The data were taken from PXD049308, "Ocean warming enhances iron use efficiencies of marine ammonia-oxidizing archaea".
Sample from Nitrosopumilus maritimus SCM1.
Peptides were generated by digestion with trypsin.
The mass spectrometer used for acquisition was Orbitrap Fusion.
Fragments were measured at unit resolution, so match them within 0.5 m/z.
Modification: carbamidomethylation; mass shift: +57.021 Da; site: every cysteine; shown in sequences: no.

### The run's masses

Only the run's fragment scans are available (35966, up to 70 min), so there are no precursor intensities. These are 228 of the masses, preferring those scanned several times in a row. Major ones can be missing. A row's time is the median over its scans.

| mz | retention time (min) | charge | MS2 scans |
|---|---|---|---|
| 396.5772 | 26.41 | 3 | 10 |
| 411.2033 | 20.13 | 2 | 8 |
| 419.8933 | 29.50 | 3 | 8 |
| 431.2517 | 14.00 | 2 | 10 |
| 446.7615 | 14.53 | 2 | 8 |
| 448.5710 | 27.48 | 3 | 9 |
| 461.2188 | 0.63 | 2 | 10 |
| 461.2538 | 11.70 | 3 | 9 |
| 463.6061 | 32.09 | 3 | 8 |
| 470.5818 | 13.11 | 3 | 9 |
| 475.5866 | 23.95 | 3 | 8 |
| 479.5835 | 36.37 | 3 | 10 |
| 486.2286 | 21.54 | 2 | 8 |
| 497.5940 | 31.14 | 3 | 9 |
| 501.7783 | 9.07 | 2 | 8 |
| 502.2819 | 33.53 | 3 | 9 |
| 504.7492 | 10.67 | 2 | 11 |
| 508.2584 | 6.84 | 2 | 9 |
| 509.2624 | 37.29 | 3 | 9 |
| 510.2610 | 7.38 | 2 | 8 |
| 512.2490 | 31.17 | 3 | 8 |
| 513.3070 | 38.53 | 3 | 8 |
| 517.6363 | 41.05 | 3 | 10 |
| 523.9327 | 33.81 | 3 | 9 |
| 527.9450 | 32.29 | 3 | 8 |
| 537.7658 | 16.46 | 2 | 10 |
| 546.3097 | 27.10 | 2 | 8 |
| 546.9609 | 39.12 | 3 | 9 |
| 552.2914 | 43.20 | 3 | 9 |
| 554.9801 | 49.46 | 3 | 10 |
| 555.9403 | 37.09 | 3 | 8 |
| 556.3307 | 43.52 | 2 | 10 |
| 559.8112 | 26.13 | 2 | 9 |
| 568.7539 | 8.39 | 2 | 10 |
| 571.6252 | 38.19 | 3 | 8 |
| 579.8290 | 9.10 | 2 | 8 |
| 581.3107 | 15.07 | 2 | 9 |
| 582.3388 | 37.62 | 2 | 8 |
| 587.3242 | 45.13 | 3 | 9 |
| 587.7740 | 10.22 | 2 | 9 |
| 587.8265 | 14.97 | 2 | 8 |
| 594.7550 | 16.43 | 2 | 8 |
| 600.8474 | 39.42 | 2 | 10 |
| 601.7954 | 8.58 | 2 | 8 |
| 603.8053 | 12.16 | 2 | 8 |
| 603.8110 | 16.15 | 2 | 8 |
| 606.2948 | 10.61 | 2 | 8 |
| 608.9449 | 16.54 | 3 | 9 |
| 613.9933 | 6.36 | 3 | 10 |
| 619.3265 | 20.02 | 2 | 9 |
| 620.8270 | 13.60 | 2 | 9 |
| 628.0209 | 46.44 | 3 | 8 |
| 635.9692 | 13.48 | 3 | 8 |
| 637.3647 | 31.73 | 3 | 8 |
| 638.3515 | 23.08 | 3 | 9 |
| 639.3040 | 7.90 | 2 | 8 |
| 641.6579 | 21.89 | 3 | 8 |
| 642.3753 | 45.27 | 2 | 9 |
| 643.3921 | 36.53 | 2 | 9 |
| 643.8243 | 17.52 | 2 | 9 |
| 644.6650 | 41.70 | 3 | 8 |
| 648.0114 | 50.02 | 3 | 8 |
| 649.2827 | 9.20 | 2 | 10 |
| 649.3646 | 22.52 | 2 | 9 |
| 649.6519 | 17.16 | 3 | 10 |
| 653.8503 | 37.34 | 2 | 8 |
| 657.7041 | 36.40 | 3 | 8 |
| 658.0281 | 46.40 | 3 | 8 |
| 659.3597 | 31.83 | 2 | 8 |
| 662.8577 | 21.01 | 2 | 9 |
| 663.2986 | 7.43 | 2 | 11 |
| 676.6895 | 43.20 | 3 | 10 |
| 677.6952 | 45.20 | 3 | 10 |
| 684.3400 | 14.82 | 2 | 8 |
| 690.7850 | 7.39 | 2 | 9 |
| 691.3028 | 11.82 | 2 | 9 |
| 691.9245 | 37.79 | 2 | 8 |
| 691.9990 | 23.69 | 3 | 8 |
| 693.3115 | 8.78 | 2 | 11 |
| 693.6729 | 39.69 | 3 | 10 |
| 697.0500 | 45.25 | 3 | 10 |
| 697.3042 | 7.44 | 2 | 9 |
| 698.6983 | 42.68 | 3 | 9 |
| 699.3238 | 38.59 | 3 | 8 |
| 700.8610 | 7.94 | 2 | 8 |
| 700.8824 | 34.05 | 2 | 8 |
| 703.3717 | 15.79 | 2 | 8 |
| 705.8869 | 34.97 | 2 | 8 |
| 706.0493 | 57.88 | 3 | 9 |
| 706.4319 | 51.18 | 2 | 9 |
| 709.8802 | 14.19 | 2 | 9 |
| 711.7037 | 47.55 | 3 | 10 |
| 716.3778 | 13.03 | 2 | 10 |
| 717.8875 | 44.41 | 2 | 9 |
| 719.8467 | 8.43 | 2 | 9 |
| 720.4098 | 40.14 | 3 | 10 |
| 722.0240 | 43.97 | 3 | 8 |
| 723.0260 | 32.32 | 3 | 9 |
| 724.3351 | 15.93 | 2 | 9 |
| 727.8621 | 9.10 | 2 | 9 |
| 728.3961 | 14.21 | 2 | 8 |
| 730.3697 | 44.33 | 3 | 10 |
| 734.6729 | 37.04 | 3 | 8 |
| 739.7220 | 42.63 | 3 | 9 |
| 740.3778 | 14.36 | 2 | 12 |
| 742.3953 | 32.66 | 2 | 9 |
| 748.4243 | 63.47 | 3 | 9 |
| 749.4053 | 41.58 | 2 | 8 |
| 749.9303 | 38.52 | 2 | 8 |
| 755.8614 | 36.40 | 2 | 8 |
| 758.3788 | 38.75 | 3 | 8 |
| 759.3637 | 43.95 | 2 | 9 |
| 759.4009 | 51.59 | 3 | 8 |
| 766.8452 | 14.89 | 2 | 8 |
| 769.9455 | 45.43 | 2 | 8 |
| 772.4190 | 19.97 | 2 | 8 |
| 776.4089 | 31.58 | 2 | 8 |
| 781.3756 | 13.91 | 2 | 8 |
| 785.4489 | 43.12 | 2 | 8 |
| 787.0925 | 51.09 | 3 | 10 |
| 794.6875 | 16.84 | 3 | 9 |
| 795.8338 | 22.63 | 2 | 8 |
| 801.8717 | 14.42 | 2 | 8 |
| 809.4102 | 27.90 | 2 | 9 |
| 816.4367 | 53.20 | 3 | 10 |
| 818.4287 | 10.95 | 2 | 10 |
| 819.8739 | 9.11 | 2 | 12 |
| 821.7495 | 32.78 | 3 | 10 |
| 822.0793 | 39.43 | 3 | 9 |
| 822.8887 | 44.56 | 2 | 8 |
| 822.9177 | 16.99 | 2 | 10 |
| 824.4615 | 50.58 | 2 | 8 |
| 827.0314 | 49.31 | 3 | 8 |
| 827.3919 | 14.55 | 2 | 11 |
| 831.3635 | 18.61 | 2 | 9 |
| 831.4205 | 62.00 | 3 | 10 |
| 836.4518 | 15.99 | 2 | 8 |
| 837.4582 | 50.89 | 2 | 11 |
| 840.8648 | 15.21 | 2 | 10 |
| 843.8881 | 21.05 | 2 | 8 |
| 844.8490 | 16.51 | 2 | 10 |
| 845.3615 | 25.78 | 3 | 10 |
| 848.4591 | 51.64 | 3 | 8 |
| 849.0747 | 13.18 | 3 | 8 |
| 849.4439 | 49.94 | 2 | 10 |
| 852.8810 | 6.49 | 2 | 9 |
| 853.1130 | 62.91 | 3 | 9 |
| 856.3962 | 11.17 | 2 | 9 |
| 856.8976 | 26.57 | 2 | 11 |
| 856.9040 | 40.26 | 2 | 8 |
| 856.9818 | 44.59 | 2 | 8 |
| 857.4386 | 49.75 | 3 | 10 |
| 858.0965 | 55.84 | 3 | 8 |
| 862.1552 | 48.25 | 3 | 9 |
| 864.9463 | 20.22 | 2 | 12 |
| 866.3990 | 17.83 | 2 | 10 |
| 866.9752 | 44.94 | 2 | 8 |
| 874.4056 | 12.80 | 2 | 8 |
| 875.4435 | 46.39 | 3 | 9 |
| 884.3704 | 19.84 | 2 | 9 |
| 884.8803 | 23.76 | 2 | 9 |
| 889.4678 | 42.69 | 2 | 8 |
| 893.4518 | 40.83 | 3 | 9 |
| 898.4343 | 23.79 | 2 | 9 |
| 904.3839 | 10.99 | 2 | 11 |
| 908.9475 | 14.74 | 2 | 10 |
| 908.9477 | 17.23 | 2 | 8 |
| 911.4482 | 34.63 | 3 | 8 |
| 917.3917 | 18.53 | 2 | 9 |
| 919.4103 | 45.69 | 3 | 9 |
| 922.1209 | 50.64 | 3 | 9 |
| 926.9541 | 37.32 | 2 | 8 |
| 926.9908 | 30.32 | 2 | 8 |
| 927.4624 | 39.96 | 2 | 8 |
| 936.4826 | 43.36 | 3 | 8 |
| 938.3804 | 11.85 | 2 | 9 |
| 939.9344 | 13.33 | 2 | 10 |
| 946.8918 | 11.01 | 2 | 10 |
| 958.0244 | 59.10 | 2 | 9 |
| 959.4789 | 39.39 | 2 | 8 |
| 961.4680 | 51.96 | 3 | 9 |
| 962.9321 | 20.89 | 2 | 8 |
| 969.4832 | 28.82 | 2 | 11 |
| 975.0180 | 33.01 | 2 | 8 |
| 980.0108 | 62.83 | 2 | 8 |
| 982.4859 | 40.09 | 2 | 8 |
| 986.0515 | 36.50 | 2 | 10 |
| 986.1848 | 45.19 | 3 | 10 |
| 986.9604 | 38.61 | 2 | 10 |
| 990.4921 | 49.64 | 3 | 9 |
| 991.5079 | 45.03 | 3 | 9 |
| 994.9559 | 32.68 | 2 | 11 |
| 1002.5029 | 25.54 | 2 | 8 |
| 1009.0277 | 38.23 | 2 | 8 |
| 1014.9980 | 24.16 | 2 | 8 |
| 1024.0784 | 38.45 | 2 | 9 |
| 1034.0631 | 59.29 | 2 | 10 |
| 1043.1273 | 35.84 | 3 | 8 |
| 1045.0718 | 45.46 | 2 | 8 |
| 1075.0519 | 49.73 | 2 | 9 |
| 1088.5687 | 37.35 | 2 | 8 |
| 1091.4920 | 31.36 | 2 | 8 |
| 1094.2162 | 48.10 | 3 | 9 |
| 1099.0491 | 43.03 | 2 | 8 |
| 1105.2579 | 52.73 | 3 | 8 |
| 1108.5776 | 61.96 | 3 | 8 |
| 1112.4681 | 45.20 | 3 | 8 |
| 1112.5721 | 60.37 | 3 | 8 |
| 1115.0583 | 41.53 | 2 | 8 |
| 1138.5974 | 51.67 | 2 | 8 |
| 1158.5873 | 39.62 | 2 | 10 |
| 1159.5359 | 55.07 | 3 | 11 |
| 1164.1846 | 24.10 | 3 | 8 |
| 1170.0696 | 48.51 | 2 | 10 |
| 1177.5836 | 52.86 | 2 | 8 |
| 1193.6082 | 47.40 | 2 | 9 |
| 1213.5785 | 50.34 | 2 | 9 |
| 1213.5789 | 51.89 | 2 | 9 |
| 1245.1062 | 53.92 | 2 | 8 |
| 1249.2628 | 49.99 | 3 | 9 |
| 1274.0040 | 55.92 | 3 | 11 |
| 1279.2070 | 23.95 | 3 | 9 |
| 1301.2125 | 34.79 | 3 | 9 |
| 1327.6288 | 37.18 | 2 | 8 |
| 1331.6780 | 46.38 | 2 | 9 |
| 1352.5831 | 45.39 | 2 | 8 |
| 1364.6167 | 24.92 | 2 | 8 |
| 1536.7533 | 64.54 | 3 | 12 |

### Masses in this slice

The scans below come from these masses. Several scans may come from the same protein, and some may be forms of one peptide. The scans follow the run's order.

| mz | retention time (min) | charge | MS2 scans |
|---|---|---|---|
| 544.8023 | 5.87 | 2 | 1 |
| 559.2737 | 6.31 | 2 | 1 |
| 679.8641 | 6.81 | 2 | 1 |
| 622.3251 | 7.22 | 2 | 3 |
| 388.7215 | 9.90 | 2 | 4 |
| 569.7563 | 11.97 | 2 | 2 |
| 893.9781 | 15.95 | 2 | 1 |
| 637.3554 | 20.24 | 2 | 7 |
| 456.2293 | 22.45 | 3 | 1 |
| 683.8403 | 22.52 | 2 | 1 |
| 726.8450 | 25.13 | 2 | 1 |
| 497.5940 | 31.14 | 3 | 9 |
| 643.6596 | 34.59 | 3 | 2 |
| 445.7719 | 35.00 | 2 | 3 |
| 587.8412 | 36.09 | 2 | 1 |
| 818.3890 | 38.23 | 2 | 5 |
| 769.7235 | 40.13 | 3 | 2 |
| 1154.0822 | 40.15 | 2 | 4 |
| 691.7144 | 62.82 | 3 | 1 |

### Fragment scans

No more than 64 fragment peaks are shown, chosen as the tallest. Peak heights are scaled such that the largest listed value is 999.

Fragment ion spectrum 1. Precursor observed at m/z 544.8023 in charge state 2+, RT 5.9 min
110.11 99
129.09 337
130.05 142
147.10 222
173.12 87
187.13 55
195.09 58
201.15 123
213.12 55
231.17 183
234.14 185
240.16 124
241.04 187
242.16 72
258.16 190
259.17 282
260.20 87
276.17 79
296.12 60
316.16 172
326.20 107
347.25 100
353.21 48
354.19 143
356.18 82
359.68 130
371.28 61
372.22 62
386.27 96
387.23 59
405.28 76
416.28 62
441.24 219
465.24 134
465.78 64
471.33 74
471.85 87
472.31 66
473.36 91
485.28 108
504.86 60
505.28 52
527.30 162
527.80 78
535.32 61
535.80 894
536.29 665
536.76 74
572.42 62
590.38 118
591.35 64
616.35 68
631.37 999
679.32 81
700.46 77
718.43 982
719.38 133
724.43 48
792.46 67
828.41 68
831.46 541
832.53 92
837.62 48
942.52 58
What each peak is:
y1 147.10
y2 234.14
y3 347.25
y5 590.38
y6 718.43
y6(2+) 359.68
y7 831.46
y7(2+) 416.28
b2 258.16
b3 371.28
y1-H2O 129.09
y5-H2O 572.42
y6-H2O 700.46
b2-H2O 240.16
b2-NH3 241.04
b3-H2O 353.21
b3-NH3 354.19
b6-H2O 724.43
p-H2O(2+) 535.80
y6+i 719.38
y7+i 832.53
Suggested sequence: EQIKNELSK
Confidence: firm
From: UspA domain-containing protein (Nmar_1300, A9A2F7)

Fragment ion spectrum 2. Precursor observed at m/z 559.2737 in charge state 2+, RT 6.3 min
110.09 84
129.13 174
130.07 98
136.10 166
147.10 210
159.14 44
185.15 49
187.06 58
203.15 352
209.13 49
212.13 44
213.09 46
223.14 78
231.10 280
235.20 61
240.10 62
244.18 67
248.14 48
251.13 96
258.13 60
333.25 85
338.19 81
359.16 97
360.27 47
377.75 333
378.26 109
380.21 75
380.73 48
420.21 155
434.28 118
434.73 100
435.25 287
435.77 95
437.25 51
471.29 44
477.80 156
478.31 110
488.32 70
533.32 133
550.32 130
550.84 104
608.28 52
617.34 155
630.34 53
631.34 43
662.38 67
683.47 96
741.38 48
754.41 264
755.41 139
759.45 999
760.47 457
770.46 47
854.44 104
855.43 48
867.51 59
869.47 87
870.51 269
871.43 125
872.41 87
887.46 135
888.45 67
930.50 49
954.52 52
What each peak is:
y1 147.10
y3 333.25
y4 420.21
y5 533.32
y6 662.38
y7 759.45
y7(2+) 380.21
y8 887.46
b2 231.10
b3 359.16
y1-H2O 129.13
y7-H2O 741.38
y8-H2O 869.47
b2-H2O 213.09
b9-NH3 954.52
a2 203.15
p-H2O(2+) 550.32
y7+i 760.47
y8+i 888.45
Suggested sequence: TEQPELSGEK
Confidence: firm
From: Metallophosphoesterase (Nmar_1212, A9A5V3)

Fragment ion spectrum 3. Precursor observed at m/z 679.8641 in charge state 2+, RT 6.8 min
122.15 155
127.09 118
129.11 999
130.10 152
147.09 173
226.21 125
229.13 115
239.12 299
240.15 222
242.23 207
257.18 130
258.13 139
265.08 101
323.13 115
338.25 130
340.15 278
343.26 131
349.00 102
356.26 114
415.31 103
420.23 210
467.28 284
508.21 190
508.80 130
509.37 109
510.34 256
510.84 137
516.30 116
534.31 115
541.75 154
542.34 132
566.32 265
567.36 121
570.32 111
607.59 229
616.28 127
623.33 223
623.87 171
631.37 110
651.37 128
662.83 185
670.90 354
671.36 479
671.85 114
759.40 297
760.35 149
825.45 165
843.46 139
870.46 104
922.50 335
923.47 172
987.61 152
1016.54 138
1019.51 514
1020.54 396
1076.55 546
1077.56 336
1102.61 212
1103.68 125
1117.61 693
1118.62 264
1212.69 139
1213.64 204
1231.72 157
Against scan 2, this peptide measures about 241.18 Da heavier. The peaks in common include that scan's y1, y4 and y7.
What each peak is:
y1 147.09
y4 420.23
y7 759.40
y9 1016.54
y9(2+) 508.80
y10 1117.61
y11(2+) 623.33
b2 242.23
b3 343.26
b11 1212.69
y1-H2O 129.11
y5-NH3 516.30
y8-NH3 870.46
b8-NH3 922.50
p-H2O(2+) 670.90
y7+i 760.35
b8-NH3+i 923.47
y10+i 1118.62
Suggested sequence: IKTEQPELSGEK
Confidence: firm
From: Metallophosphoesterase (Nmar_1212, A9A5V3)

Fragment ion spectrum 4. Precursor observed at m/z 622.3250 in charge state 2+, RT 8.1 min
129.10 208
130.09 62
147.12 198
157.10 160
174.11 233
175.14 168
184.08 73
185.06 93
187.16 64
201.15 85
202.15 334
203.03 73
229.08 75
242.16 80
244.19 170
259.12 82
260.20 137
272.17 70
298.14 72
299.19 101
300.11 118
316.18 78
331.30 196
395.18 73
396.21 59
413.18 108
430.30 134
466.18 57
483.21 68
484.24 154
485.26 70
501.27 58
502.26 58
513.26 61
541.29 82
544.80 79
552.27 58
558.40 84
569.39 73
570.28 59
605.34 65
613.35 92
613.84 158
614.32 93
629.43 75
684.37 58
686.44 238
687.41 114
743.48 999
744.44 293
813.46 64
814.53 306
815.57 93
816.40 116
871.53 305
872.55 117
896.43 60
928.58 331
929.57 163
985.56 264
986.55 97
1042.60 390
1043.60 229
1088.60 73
What each peak is:
y1 147.12
y2 260.20
y3 331.30
y5 558.40
y6 629.43
y7 686.44
y8 743.48
y9 814.53
y10 871.53
y11 928.58
y12 985.56
y13 1042.60
b2 202.15
b3 259.12
b4 316.18
b7 501.27
y1-H2O 129.10
b2-H2O 184.08
b2-NH3 185.06
b3-NH3 242.16
b4-H2O 298.14
b4-NH3 299.19
b6-NH3 413.18
b7-H2O 483.21
b7-NH3 484.24
b12-NH3 896.43
a2 174.11
y4 or b6 430.30
b8-NH3 or y5-NH3 541.29
p-H2O(2+) 613.35
y7+i 687.41
y8+i 744.44
y9+i 815.57
y10+i 872.55
y11+i 929.57
y12+i 986.55
y13+i 1043.60
Suggested sequence: NSGGGGAGGAQVALK
Confidence: firm
From: Biotin/lipoyl attachment domain-containing protein (Nmar_0274, A9A342)

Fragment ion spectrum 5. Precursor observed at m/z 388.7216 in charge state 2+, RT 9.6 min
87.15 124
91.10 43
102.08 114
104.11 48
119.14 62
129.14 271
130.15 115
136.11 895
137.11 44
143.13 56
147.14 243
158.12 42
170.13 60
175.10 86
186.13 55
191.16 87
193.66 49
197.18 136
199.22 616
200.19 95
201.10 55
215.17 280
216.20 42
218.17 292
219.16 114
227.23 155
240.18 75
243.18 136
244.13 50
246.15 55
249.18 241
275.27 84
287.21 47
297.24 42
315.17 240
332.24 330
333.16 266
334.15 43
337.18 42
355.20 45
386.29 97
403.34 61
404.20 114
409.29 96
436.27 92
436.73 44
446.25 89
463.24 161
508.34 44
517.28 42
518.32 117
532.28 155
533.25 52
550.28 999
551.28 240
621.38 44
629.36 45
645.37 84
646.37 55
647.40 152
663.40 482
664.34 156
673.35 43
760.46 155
What each peak is:
y1 147.14
y2 218.17
y3 332.24
y4 463.24
y5 550.28
y6 663.40
b2 227.23
y1-H2O 129.14
y3-NH3 315.17
y4-NH3 446.25
y5-H2O 532.28
y6-H2O 645.37
b3-NH3 297.24
a2 199.22
Imm-M 104.11
y5+i 551.28
y6+i 664.34
Suggested sequence: ILSMNAK
Confidence: firm
From: Biotin/lipoyl attachment domain-containing protein (Nmar_0274, A9A342)

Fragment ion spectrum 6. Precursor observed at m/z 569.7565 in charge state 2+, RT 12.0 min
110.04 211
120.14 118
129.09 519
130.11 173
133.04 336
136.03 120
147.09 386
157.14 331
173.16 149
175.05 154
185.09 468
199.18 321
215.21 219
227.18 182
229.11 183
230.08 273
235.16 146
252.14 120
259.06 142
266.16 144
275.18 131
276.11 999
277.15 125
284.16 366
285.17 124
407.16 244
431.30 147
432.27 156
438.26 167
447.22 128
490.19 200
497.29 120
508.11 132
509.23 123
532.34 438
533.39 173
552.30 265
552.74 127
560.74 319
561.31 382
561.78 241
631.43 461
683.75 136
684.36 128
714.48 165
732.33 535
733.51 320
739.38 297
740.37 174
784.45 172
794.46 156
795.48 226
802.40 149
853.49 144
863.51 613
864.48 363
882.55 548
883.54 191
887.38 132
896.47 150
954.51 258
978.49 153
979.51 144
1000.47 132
What each peak is:
y1 147.09
y2 284.16
y3 431.30
y4 532.34
y5 631.43
y6 732.33
y7 863.51
y7(2+) 432.27
y8 978.49
b2 276.11
b3 407.16
b4 508.11
y1-H2O 129.09
y2-H2O 266.16
y6-H2O 714.48
b4-H2O 490.19
a1 133.04
p-H2O(2+) 560.74
Imm-H 110.04
Imm-F 120.14
y4+i 533.39
y6+i 733.51
y7+i 864.48
Suggested sequence: CDMTVTFHK
Confidence: firm
From: NAD(P)H-hydrate epimerase (nnrE, A9A432)

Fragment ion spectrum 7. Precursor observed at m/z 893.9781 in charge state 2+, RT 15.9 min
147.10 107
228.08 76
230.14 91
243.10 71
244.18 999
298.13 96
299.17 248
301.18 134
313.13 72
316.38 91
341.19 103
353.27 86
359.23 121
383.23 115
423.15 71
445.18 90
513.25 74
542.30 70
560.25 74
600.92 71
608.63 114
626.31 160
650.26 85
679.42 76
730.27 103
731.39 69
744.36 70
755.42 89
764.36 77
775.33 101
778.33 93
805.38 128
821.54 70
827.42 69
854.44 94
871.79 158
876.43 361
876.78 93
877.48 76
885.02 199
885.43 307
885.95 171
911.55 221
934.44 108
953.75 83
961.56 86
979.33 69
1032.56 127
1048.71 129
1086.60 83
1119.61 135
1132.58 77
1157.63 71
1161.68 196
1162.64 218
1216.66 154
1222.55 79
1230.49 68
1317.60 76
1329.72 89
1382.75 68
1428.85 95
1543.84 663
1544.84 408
What each peak is:
y1 147.10
y2 244.18
y3 359.23
y6 626.31
y7 755.42
y8 854.44
y9 911.55
y10 1048.71
y11 1119.61
y11(2+) 560.25
b2 228.08
b3 299.17
b8 876.43
b10 1032.56
b11 1161.68
b13 1329.72
b14 1428.85
b15 1543.84
y3-H2O 341.19
y13-H2O(2+) 679.42
b6-H2O 650.26
p-H2O(2+) 885.43
b15+i 1544.84
Suggested sequence: INALQQAHGVEPAVDPK
Confidence: firm
From: AAA ATPase central domain protein (Nmar_1088, A9A4K6)

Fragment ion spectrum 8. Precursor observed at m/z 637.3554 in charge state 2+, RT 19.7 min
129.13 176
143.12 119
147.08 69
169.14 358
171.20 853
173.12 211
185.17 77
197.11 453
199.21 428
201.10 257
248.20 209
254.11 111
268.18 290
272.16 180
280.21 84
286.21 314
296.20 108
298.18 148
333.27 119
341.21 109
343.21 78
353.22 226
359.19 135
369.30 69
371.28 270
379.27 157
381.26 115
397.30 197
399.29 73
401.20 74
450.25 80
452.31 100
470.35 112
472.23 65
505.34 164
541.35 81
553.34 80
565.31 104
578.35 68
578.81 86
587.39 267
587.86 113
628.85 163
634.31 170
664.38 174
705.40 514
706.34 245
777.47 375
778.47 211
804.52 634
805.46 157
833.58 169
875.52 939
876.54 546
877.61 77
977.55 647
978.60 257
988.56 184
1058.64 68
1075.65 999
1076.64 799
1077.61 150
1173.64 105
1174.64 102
What each peak is:
y1 147.08
y3 333.27
y5 505.34
y6 634.31
y7 705.40
y7(2+) 353.22
y8 804.52
y9 875.52
y10 988.56
y11 1075.65
y12 1174.64
y12(2+) 587.86
b2 199.21
b3 286.21
b4 399.29
b5 470.35
y1-H2O 129.13
y11-NH3 1058.64
b3-H2O 268.18
b4-H2O 381.26
b5-H2O 452.31
a2 171.20
a4 371.28
y7+i 706.34
y8+i 805.46
y9+i 876.54
y11+i 1076.64
Suggested sequence: VVSIAVAEGDSVK
Confidence: firm
From: Biotin/lipoyl attachment domain-containing protein (Nmar_0274, A9A342)

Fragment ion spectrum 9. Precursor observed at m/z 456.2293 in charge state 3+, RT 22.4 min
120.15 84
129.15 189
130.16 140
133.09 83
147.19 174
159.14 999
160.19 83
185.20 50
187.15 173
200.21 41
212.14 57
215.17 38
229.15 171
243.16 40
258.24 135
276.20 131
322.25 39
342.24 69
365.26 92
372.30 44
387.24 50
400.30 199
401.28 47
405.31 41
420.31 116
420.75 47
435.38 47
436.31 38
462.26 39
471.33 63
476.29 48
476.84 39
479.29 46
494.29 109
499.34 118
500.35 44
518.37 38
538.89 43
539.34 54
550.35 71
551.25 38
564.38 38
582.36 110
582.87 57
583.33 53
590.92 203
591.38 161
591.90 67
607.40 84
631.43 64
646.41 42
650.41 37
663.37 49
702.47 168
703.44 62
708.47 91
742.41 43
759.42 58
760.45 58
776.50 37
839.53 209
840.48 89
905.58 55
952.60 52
What each peak is:
y1 147.19
y3 365.26
y4 494.29
y5 607.40
y6 708.47
y10(2+) 591.38
b4 400.30
b5 499.34
y1-H2O 129.15
y4-H2O 476.29
y10-H2O(2+) 582.36
b7-H2O 742.41
a5 471.33
b4+i 401.28
b5+i 500.35
Suggested sequence: KGDVVCTLESMK
Confidence: firm
From: Biotin/lipoyl attachment domain-containing protein (Nmar_0274, A9A342)

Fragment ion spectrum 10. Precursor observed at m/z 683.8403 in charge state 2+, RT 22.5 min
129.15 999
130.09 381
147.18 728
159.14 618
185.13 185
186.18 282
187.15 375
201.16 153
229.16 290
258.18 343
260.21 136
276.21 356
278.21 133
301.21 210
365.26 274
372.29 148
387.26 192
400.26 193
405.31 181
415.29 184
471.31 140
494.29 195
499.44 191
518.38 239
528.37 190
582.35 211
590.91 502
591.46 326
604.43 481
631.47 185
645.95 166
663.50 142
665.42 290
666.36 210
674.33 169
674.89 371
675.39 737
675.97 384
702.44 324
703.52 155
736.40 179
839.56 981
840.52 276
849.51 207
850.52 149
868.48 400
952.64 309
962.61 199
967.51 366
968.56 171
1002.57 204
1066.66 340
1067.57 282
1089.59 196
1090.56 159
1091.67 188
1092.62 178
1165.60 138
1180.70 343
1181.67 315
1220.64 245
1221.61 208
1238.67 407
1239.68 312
Same neutral mass as scan 9, in a different charge state and at about the same time. Recurring here: scan 9's b4, b5, y1, y3, y4 and y10(2+).
What each peak is:
y1 147.18
y2 278.21
y3 365.26
y4 494.29
y7 868.48
y8 967.51
y9 1066.66
y10 1181.67
y10(2+) 591.46
y11 1238.67
b2 186.18
b3 301.21
b4 400.26
b5 499.44
b9 1002.57
b10 1089.59
b11 1220.64
y1-H2O 129.15
y2-H2O 260.21
a4 372.29
a5 471.31
p-H2O(2+) 674.89
y8+i 968.56
y9+i 1067.57
b10+i 1090.56
y11+i 1239.68
Suggested sequence: KGDVVCTLESMK
Confidence: firm
From: Biotin/lipoyl attachment domain-containing protein (Nmar_0274, A9A342)

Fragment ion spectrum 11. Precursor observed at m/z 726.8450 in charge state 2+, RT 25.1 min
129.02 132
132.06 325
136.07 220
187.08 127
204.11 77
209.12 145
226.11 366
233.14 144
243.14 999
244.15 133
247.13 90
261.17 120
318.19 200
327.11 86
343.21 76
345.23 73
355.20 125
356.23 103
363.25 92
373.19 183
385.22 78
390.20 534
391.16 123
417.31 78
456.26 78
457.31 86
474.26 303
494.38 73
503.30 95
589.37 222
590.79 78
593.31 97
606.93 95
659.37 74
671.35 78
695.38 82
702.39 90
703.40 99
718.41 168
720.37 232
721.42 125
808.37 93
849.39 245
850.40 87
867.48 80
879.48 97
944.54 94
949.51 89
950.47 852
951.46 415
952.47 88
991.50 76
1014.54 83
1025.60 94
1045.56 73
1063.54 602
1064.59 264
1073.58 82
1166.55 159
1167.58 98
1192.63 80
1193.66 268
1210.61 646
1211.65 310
What each peak is:
y2 204.11
y3 318.19
y4 417.31
y5 474.26
y6 589.37
y7 720.37
y8 849.39
y9 950.47
y10 1063.54
y11 1210.61
b2 243.14
b3 390.20
b4 503.30
y2-NH3 187.08
y5-H2O 456.26
y5-NH3 457.31
y7-H2O 702.39
y10-H2O 1045.56
y11-H2O 1192.63
b2-NH3 226.11
b3-NH3 373.19
b3+i 391.16
y7+i 721.42
y8+i 850.40
y9+i 951.46
y10+i 1064.59
y11+i 1211.65
Suggested sequence: NQFLTEMDGVNGK
Confidence: firm
From: AAA ATPase central domain protein (Nmar_1088, A9A4K6)

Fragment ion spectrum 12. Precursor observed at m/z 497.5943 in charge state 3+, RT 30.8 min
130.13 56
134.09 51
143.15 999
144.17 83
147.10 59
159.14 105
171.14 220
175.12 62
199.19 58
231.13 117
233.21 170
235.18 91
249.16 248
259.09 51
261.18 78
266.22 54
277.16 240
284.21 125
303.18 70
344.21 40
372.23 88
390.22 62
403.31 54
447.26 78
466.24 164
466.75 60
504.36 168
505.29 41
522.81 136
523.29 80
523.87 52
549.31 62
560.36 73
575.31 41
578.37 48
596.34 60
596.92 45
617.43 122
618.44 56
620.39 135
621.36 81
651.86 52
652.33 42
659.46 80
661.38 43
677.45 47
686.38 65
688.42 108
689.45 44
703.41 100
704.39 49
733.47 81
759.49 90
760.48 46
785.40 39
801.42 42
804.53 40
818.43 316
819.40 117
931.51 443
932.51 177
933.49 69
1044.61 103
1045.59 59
What each peak is:
y1 147.10
y2 284.21
y4 575.31
y5 703.41
y6 818.43
y7 931.51
y7(2+) 466.24
y9(2+) 596.34
b2 171.14
b5 560.36
y1-NH3 130.13
y2-H2O 266.22
y5-NH3 686.38
y6-NH3 801.42
a2 143.15
y8(2+) or b9(2+) 522.81
y8 or b9 1044.61
y5+i 704.39
y6+i 819.40
y7+i 932.51
Suggested sequence: GIEFILDQQYHK
Confidence: firm
From: Biotin/lipoyl attachment domain-containing protein (Nmar_0274, A9A342)

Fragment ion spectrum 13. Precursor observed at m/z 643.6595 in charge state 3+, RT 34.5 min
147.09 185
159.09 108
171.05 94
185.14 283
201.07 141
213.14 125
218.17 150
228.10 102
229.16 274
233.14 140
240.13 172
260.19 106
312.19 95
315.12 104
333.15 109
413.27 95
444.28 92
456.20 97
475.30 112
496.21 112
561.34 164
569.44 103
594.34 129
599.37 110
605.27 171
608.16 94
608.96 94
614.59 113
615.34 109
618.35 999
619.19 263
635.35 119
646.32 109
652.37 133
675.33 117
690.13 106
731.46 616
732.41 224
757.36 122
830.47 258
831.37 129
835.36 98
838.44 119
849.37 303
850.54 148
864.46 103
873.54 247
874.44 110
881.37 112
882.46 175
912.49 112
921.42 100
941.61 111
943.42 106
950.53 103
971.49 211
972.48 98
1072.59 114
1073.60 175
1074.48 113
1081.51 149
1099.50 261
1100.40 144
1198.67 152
What each peak is:
y1 147.09
y2 218.17
y3 333.15
y5 561.34
y6 618.35
y7 731.46
y8 830.47
y10 1073.60
b5 569.44
b8 971.49
b9 1099.50
b10 1198.67
b2-H2O 240.13
b6-H2O 652.37
b7-H2O 838.44
b9-H2O 1081.51
Imm-W 159.09
y6+i 619.19
y7+i 732.41
y8+i 831.37
b8+i 972.48
y10+i 1074.48
b9+i 1100.40
Suggested sequence: EKPDVTWDQVIGLDDAK
Confidence: firm
From: AAA ATPase central domain protein (Nmar_1088, A9A4K6)

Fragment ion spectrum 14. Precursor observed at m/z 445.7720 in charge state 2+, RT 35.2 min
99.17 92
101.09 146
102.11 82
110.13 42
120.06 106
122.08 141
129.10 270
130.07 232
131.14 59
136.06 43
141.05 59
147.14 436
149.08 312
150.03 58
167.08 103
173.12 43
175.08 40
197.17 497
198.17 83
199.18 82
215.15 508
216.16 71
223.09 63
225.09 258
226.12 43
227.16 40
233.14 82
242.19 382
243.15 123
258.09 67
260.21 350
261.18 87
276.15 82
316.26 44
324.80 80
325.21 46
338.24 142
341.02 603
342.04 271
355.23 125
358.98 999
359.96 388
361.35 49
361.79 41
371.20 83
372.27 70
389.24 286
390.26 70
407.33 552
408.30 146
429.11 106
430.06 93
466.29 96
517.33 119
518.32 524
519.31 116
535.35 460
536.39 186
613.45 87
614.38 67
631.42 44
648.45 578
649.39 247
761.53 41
What each peak is:
y1 147.14
y2 260.21
y3 407.33
y4 535.35
y5 648.45
y5(2+) 324.80
y6 761.53
y1-H2O 129.10
y2-H2O 242.19
y3-H2O 389.24
b2-H2O 225.09
b3-H2O 338.24
b4-H2O 466.29
b5-H2O 613.45
a2 215.15
Imm-F 120.06
y3+i 408.30
y4+i 536.39
y5+i 649.39
Suggested sequence: ELLQFLK
Confidence: firm
From: Metallophosphoesterase (Nmar_1212, A9A5V3)

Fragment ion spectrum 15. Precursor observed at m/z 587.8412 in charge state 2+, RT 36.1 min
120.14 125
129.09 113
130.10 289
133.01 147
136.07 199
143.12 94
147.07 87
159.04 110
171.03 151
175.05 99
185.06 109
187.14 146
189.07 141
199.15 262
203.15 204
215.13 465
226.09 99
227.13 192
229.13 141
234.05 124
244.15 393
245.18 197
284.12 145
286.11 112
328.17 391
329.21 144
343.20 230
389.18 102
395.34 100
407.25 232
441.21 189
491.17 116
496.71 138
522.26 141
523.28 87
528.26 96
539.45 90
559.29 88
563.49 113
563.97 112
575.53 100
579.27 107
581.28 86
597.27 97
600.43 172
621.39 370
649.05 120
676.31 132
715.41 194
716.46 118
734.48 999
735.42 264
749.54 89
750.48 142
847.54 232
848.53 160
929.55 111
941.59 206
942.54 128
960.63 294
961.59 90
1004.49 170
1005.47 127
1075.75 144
What each peak is:
y1 147.07
y2 244.15
y3 407.25
y4 522.26
y5 621.39
y6 734.48
y7 847.54
y8 960.63
y9 1075.75
b2 215.13
b3 328.17
b4 441.21
y1-H2O 129.09
y1-NH3 130.10
y2-NH3 227.13
b7-H2O 750.48
a2 187.14
Imm-Y 136.07
y6+i 735.42
y7+i 848.53
y8+i 961.59
Suggested sequence: VDLLIVDYPK
Confidence: firm
From: UspA domain-containing protein (Nmar_1300, A9A2F7)

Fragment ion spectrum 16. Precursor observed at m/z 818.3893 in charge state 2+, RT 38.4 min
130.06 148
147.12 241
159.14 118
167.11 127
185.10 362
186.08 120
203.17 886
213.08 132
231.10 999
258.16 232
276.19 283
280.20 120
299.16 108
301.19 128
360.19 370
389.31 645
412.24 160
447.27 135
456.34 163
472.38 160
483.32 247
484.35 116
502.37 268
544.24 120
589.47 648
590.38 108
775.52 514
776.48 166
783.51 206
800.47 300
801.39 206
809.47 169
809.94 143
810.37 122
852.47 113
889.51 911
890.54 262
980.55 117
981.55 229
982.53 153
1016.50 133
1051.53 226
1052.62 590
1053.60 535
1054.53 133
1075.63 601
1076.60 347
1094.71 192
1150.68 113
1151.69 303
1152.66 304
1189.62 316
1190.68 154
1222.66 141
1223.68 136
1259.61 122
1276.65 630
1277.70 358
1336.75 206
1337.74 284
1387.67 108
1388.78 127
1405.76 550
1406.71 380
What each peak is:
y1 147.12
y2 276.19
y3 389.31
y4 502.37
y5 589.47
y6 775.52
y7 889.51
y8 1075.63
y9 1189.62
y10 1276.65
y11 1405.76
b2 231.10
b3 360.19
b4 447.27
y2-H2O 258.16
y10-NH3 1259.61
y11-H2O 1387.67
y11-NH3 1388.78
b2-H2O 213.08
b5-NH3 544.24
a2 203.17
p-H2O(2+) 809.47
Imm-W 159.14
y5+i 590.38
y6+i 776.48
y7+i 890.54
y8+i 1076.60
y9+i 1190.68
y10+i 1277.70
y11+i 1406.71
Suggested sequence: TEESNWNWSILEK
Confidence: firm
From: NAD(P)H-hydrate epimerase (nnrE, A9A432)

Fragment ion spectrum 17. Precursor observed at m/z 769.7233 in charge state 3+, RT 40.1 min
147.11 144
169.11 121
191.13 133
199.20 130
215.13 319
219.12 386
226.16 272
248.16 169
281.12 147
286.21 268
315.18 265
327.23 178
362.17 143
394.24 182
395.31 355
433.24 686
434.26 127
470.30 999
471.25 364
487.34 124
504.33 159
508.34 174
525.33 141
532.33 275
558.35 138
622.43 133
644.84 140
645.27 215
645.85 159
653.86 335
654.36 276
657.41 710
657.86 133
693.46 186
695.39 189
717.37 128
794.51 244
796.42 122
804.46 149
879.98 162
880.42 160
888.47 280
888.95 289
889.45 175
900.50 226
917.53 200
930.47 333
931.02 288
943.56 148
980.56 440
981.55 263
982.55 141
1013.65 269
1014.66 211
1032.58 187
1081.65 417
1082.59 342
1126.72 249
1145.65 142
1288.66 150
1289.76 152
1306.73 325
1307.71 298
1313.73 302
What each peak is:
y1 147.11
y2 248.16
y3 395.31
y4 508.34
y5 622.43
y6 693.46
y7 794.51
y9 980.56
y10 1081.65
y12 1306.73
y12(2+) 653.86
y15(2+) 796.42
y17(2+) 888.47
b2 219.12
b4 433.24
b5 532.33
b18(2+) 900.50
y12-H2O 1288.66
y12-H2O(2+) 644.84
a2 191.13
a5 504.33
b4+i 434.26
y9+i 981.55
y10+i 1082.59
y12+i 1307.71
Suggested sequence: FAVDVPSGLDPQTGETANIFTK
Confidence: firm
From: NAD(P)H-hydrate epimerase (nnrE, A9A432)

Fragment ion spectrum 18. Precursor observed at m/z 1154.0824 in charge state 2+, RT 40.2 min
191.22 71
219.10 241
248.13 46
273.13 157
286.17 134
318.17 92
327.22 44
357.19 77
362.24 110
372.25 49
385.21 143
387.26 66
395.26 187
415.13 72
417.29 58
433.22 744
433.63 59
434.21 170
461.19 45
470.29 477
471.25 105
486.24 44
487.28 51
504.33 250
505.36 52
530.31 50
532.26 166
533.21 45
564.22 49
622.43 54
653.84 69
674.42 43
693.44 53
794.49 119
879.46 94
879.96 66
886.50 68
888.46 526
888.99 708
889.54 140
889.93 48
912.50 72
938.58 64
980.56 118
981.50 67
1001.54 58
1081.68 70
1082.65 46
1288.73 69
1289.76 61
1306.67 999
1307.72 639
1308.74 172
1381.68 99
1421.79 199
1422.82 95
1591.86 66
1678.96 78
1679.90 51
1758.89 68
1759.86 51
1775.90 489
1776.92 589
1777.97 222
The same neutral mass as scan 17, at another charge and at about the same time. Recurring here: that scan's y5, y6, y7, y9, y10, y12, y12(2+) and y17(2+).
What each peak is:
y2 248.13
y3 395.26
y5 622.43
y6 693.44
y7 794.49
y9 980.56
y10 1081.68
y12 1306.67
y12(2+) 653.84
y13 1421.79
y15 1591.86
y16 1678.96
y17 1775.90
y17(2+) 888.46
b2 219.10
b3 318.17
b4 433.22
b5 532.26
b9 886.50
b10 1001.54
y12-H2O 1288.73
y17-NH3 1758.89
y17-H2O(2+) 879.46
b4-H2O 415.13
a2 191.22
a5 504.33
b5+i 533.21
y9+i 981.50
y10+i 1082.65
y12-H2O+i 1289.76
y12+i 1307.72
y13+i 1422.82
y16+i 1679.90
y17-NH3+i 1759.86
y17+i 1776.92
Suggested sequence: FAVDVPSGLDPQTGETANIFTK
Confidence: firm
From: NAD(P)H-hydrate epimerase (nnrE, A9A432)

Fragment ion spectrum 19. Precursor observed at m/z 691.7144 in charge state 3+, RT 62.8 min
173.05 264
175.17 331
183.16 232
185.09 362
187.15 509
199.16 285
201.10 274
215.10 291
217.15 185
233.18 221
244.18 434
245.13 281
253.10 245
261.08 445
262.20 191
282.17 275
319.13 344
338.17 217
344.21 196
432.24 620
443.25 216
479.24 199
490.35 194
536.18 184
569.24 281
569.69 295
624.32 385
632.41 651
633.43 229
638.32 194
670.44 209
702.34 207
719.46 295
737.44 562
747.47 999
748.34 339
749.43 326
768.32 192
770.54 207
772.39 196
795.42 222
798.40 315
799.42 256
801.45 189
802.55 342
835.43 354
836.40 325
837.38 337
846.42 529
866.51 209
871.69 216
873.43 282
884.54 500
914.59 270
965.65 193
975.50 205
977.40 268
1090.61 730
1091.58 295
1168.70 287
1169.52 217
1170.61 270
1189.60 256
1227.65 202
What each peak is:
y1 175.17
y3 319.13
y4 432.24
y6 632.41
y7 747.47
y8 846.42
y9 975.50
y10 1090.61
y11 1189.60
b2 187.15
b6 624.32
b7 737.44
b8 884.54
b11 1227.65
b7-H2O 719.46
b8-H2O 866.51
y6+i 633.43
y7+i 748.34
y10+i 1091.58
Suggested sequence: EGKPVILFVDEVDSLLGSR
Confidence: firm
From: AAA ATPase central domain protein (Nmar_1088, A9A4K6)

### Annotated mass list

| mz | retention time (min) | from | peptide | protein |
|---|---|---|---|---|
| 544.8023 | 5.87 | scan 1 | EQIKNELSK | UspA domain-containing protein (A9A2F7) |
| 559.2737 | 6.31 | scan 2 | TEQPELSGEK | Metallophosphoesterase (A9A5V3) |
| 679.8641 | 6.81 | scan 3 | IKTEQPELSGEK | Metallophosphoesterase (A9A5V3) |
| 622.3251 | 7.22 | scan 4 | NSGGGGAGGAQVALK | Biotin/lipoyl attachment domain-containing protein (A9A342) |
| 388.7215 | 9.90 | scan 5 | ILSMNAK | Biotin/lipoyl attachment domain-containing protein (A9A342) |
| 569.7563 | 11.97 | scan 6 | CDMTVTFHK | nnrE |
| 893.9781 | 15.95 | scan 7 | INALQQAHGVEPAVDPK | AAA ATPase central domain protein (A9A4K6) |
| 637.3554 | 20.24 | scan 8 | VVSIAVAEGDSVK | Biotin/lipoyl attachment domain-containing protein (A9A342) |
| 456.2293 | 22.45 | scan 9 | KGDVVCTLESMK | Biotin/lipoyl attachment domain-containing protein (A9A342) |
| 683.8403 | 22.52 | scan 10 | KGDVVCTLESMK | Biotin/lipoyl attachment domain-containing protein (A9A342) |
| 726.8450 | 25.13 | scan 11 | NQFLTEMDGVNGK | AAA ATPase central domain protein (A9A4K6) |
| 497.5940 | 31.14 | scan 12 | GIEFILDQQYHK | Biotin/lipoyl attachment domain-containing protein (A9A342) |
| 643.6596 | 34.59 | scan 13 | EKPDVTWDQVIGLDDAK | AAA ATPase central domain protein (A9A4K6) |
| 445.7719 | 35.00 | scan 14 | ELLQFLK | Metallophosphoesterase (A9A5V3) |
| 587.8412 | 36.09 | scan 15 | VDLLIVDYPK | UspA domain-containing protein (A9A2F7) |
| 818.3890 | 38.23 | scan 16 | TEESNWNWSILEK | nnrE |
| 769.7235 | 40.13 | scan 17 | FAVDVPSGLDPQTGETANIFTK | nnrE |
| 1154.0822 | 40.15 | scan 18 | FAVDVPSGLDPQTGETANIFTK | nnrE |
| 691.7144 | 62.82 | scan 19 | EGKPVILFVDEVDSLLGSR | AAA ATPase central domain protein (A9A4K6) |

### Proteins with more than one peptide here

- Scans 1 and 15: 2 peptides of UspA domain-containing protein (Nmar_1300, A9A2F7). These scans cover residues 29-37 and 72-81 of its 110 residues.
- Scans 2, 3 and 14: 3 peptides of Metallophosphoesterase (Nmar_1212, A9A5V3). These scans cover residues 361-372 and 379-385 of its 415 residues.
- Scans 4, 5, 8, 9, 10 and 12: 5 peptides of Biotin/lipoyl attachment domain-containing protein (Nmar_0274, A9A342). These scans cover residues 38-56, 91-105 and 112-136 of its 170 residues.
- Scans 6, 16, 17 and 18: 3 peptides of NAD(P)H-hydrate epimerase (nnrE, A9A432). These scans cover residues 89-101 and 154-184 of its 215 residues.
- Scans 7, 11, 13 and 19: 4 peptides of AAA ATPase central domain protein (Nmar_1088, A9A4K6). These scans cover residues 69-85, 111-127, 211-229 and 241-253 of its 397 residues.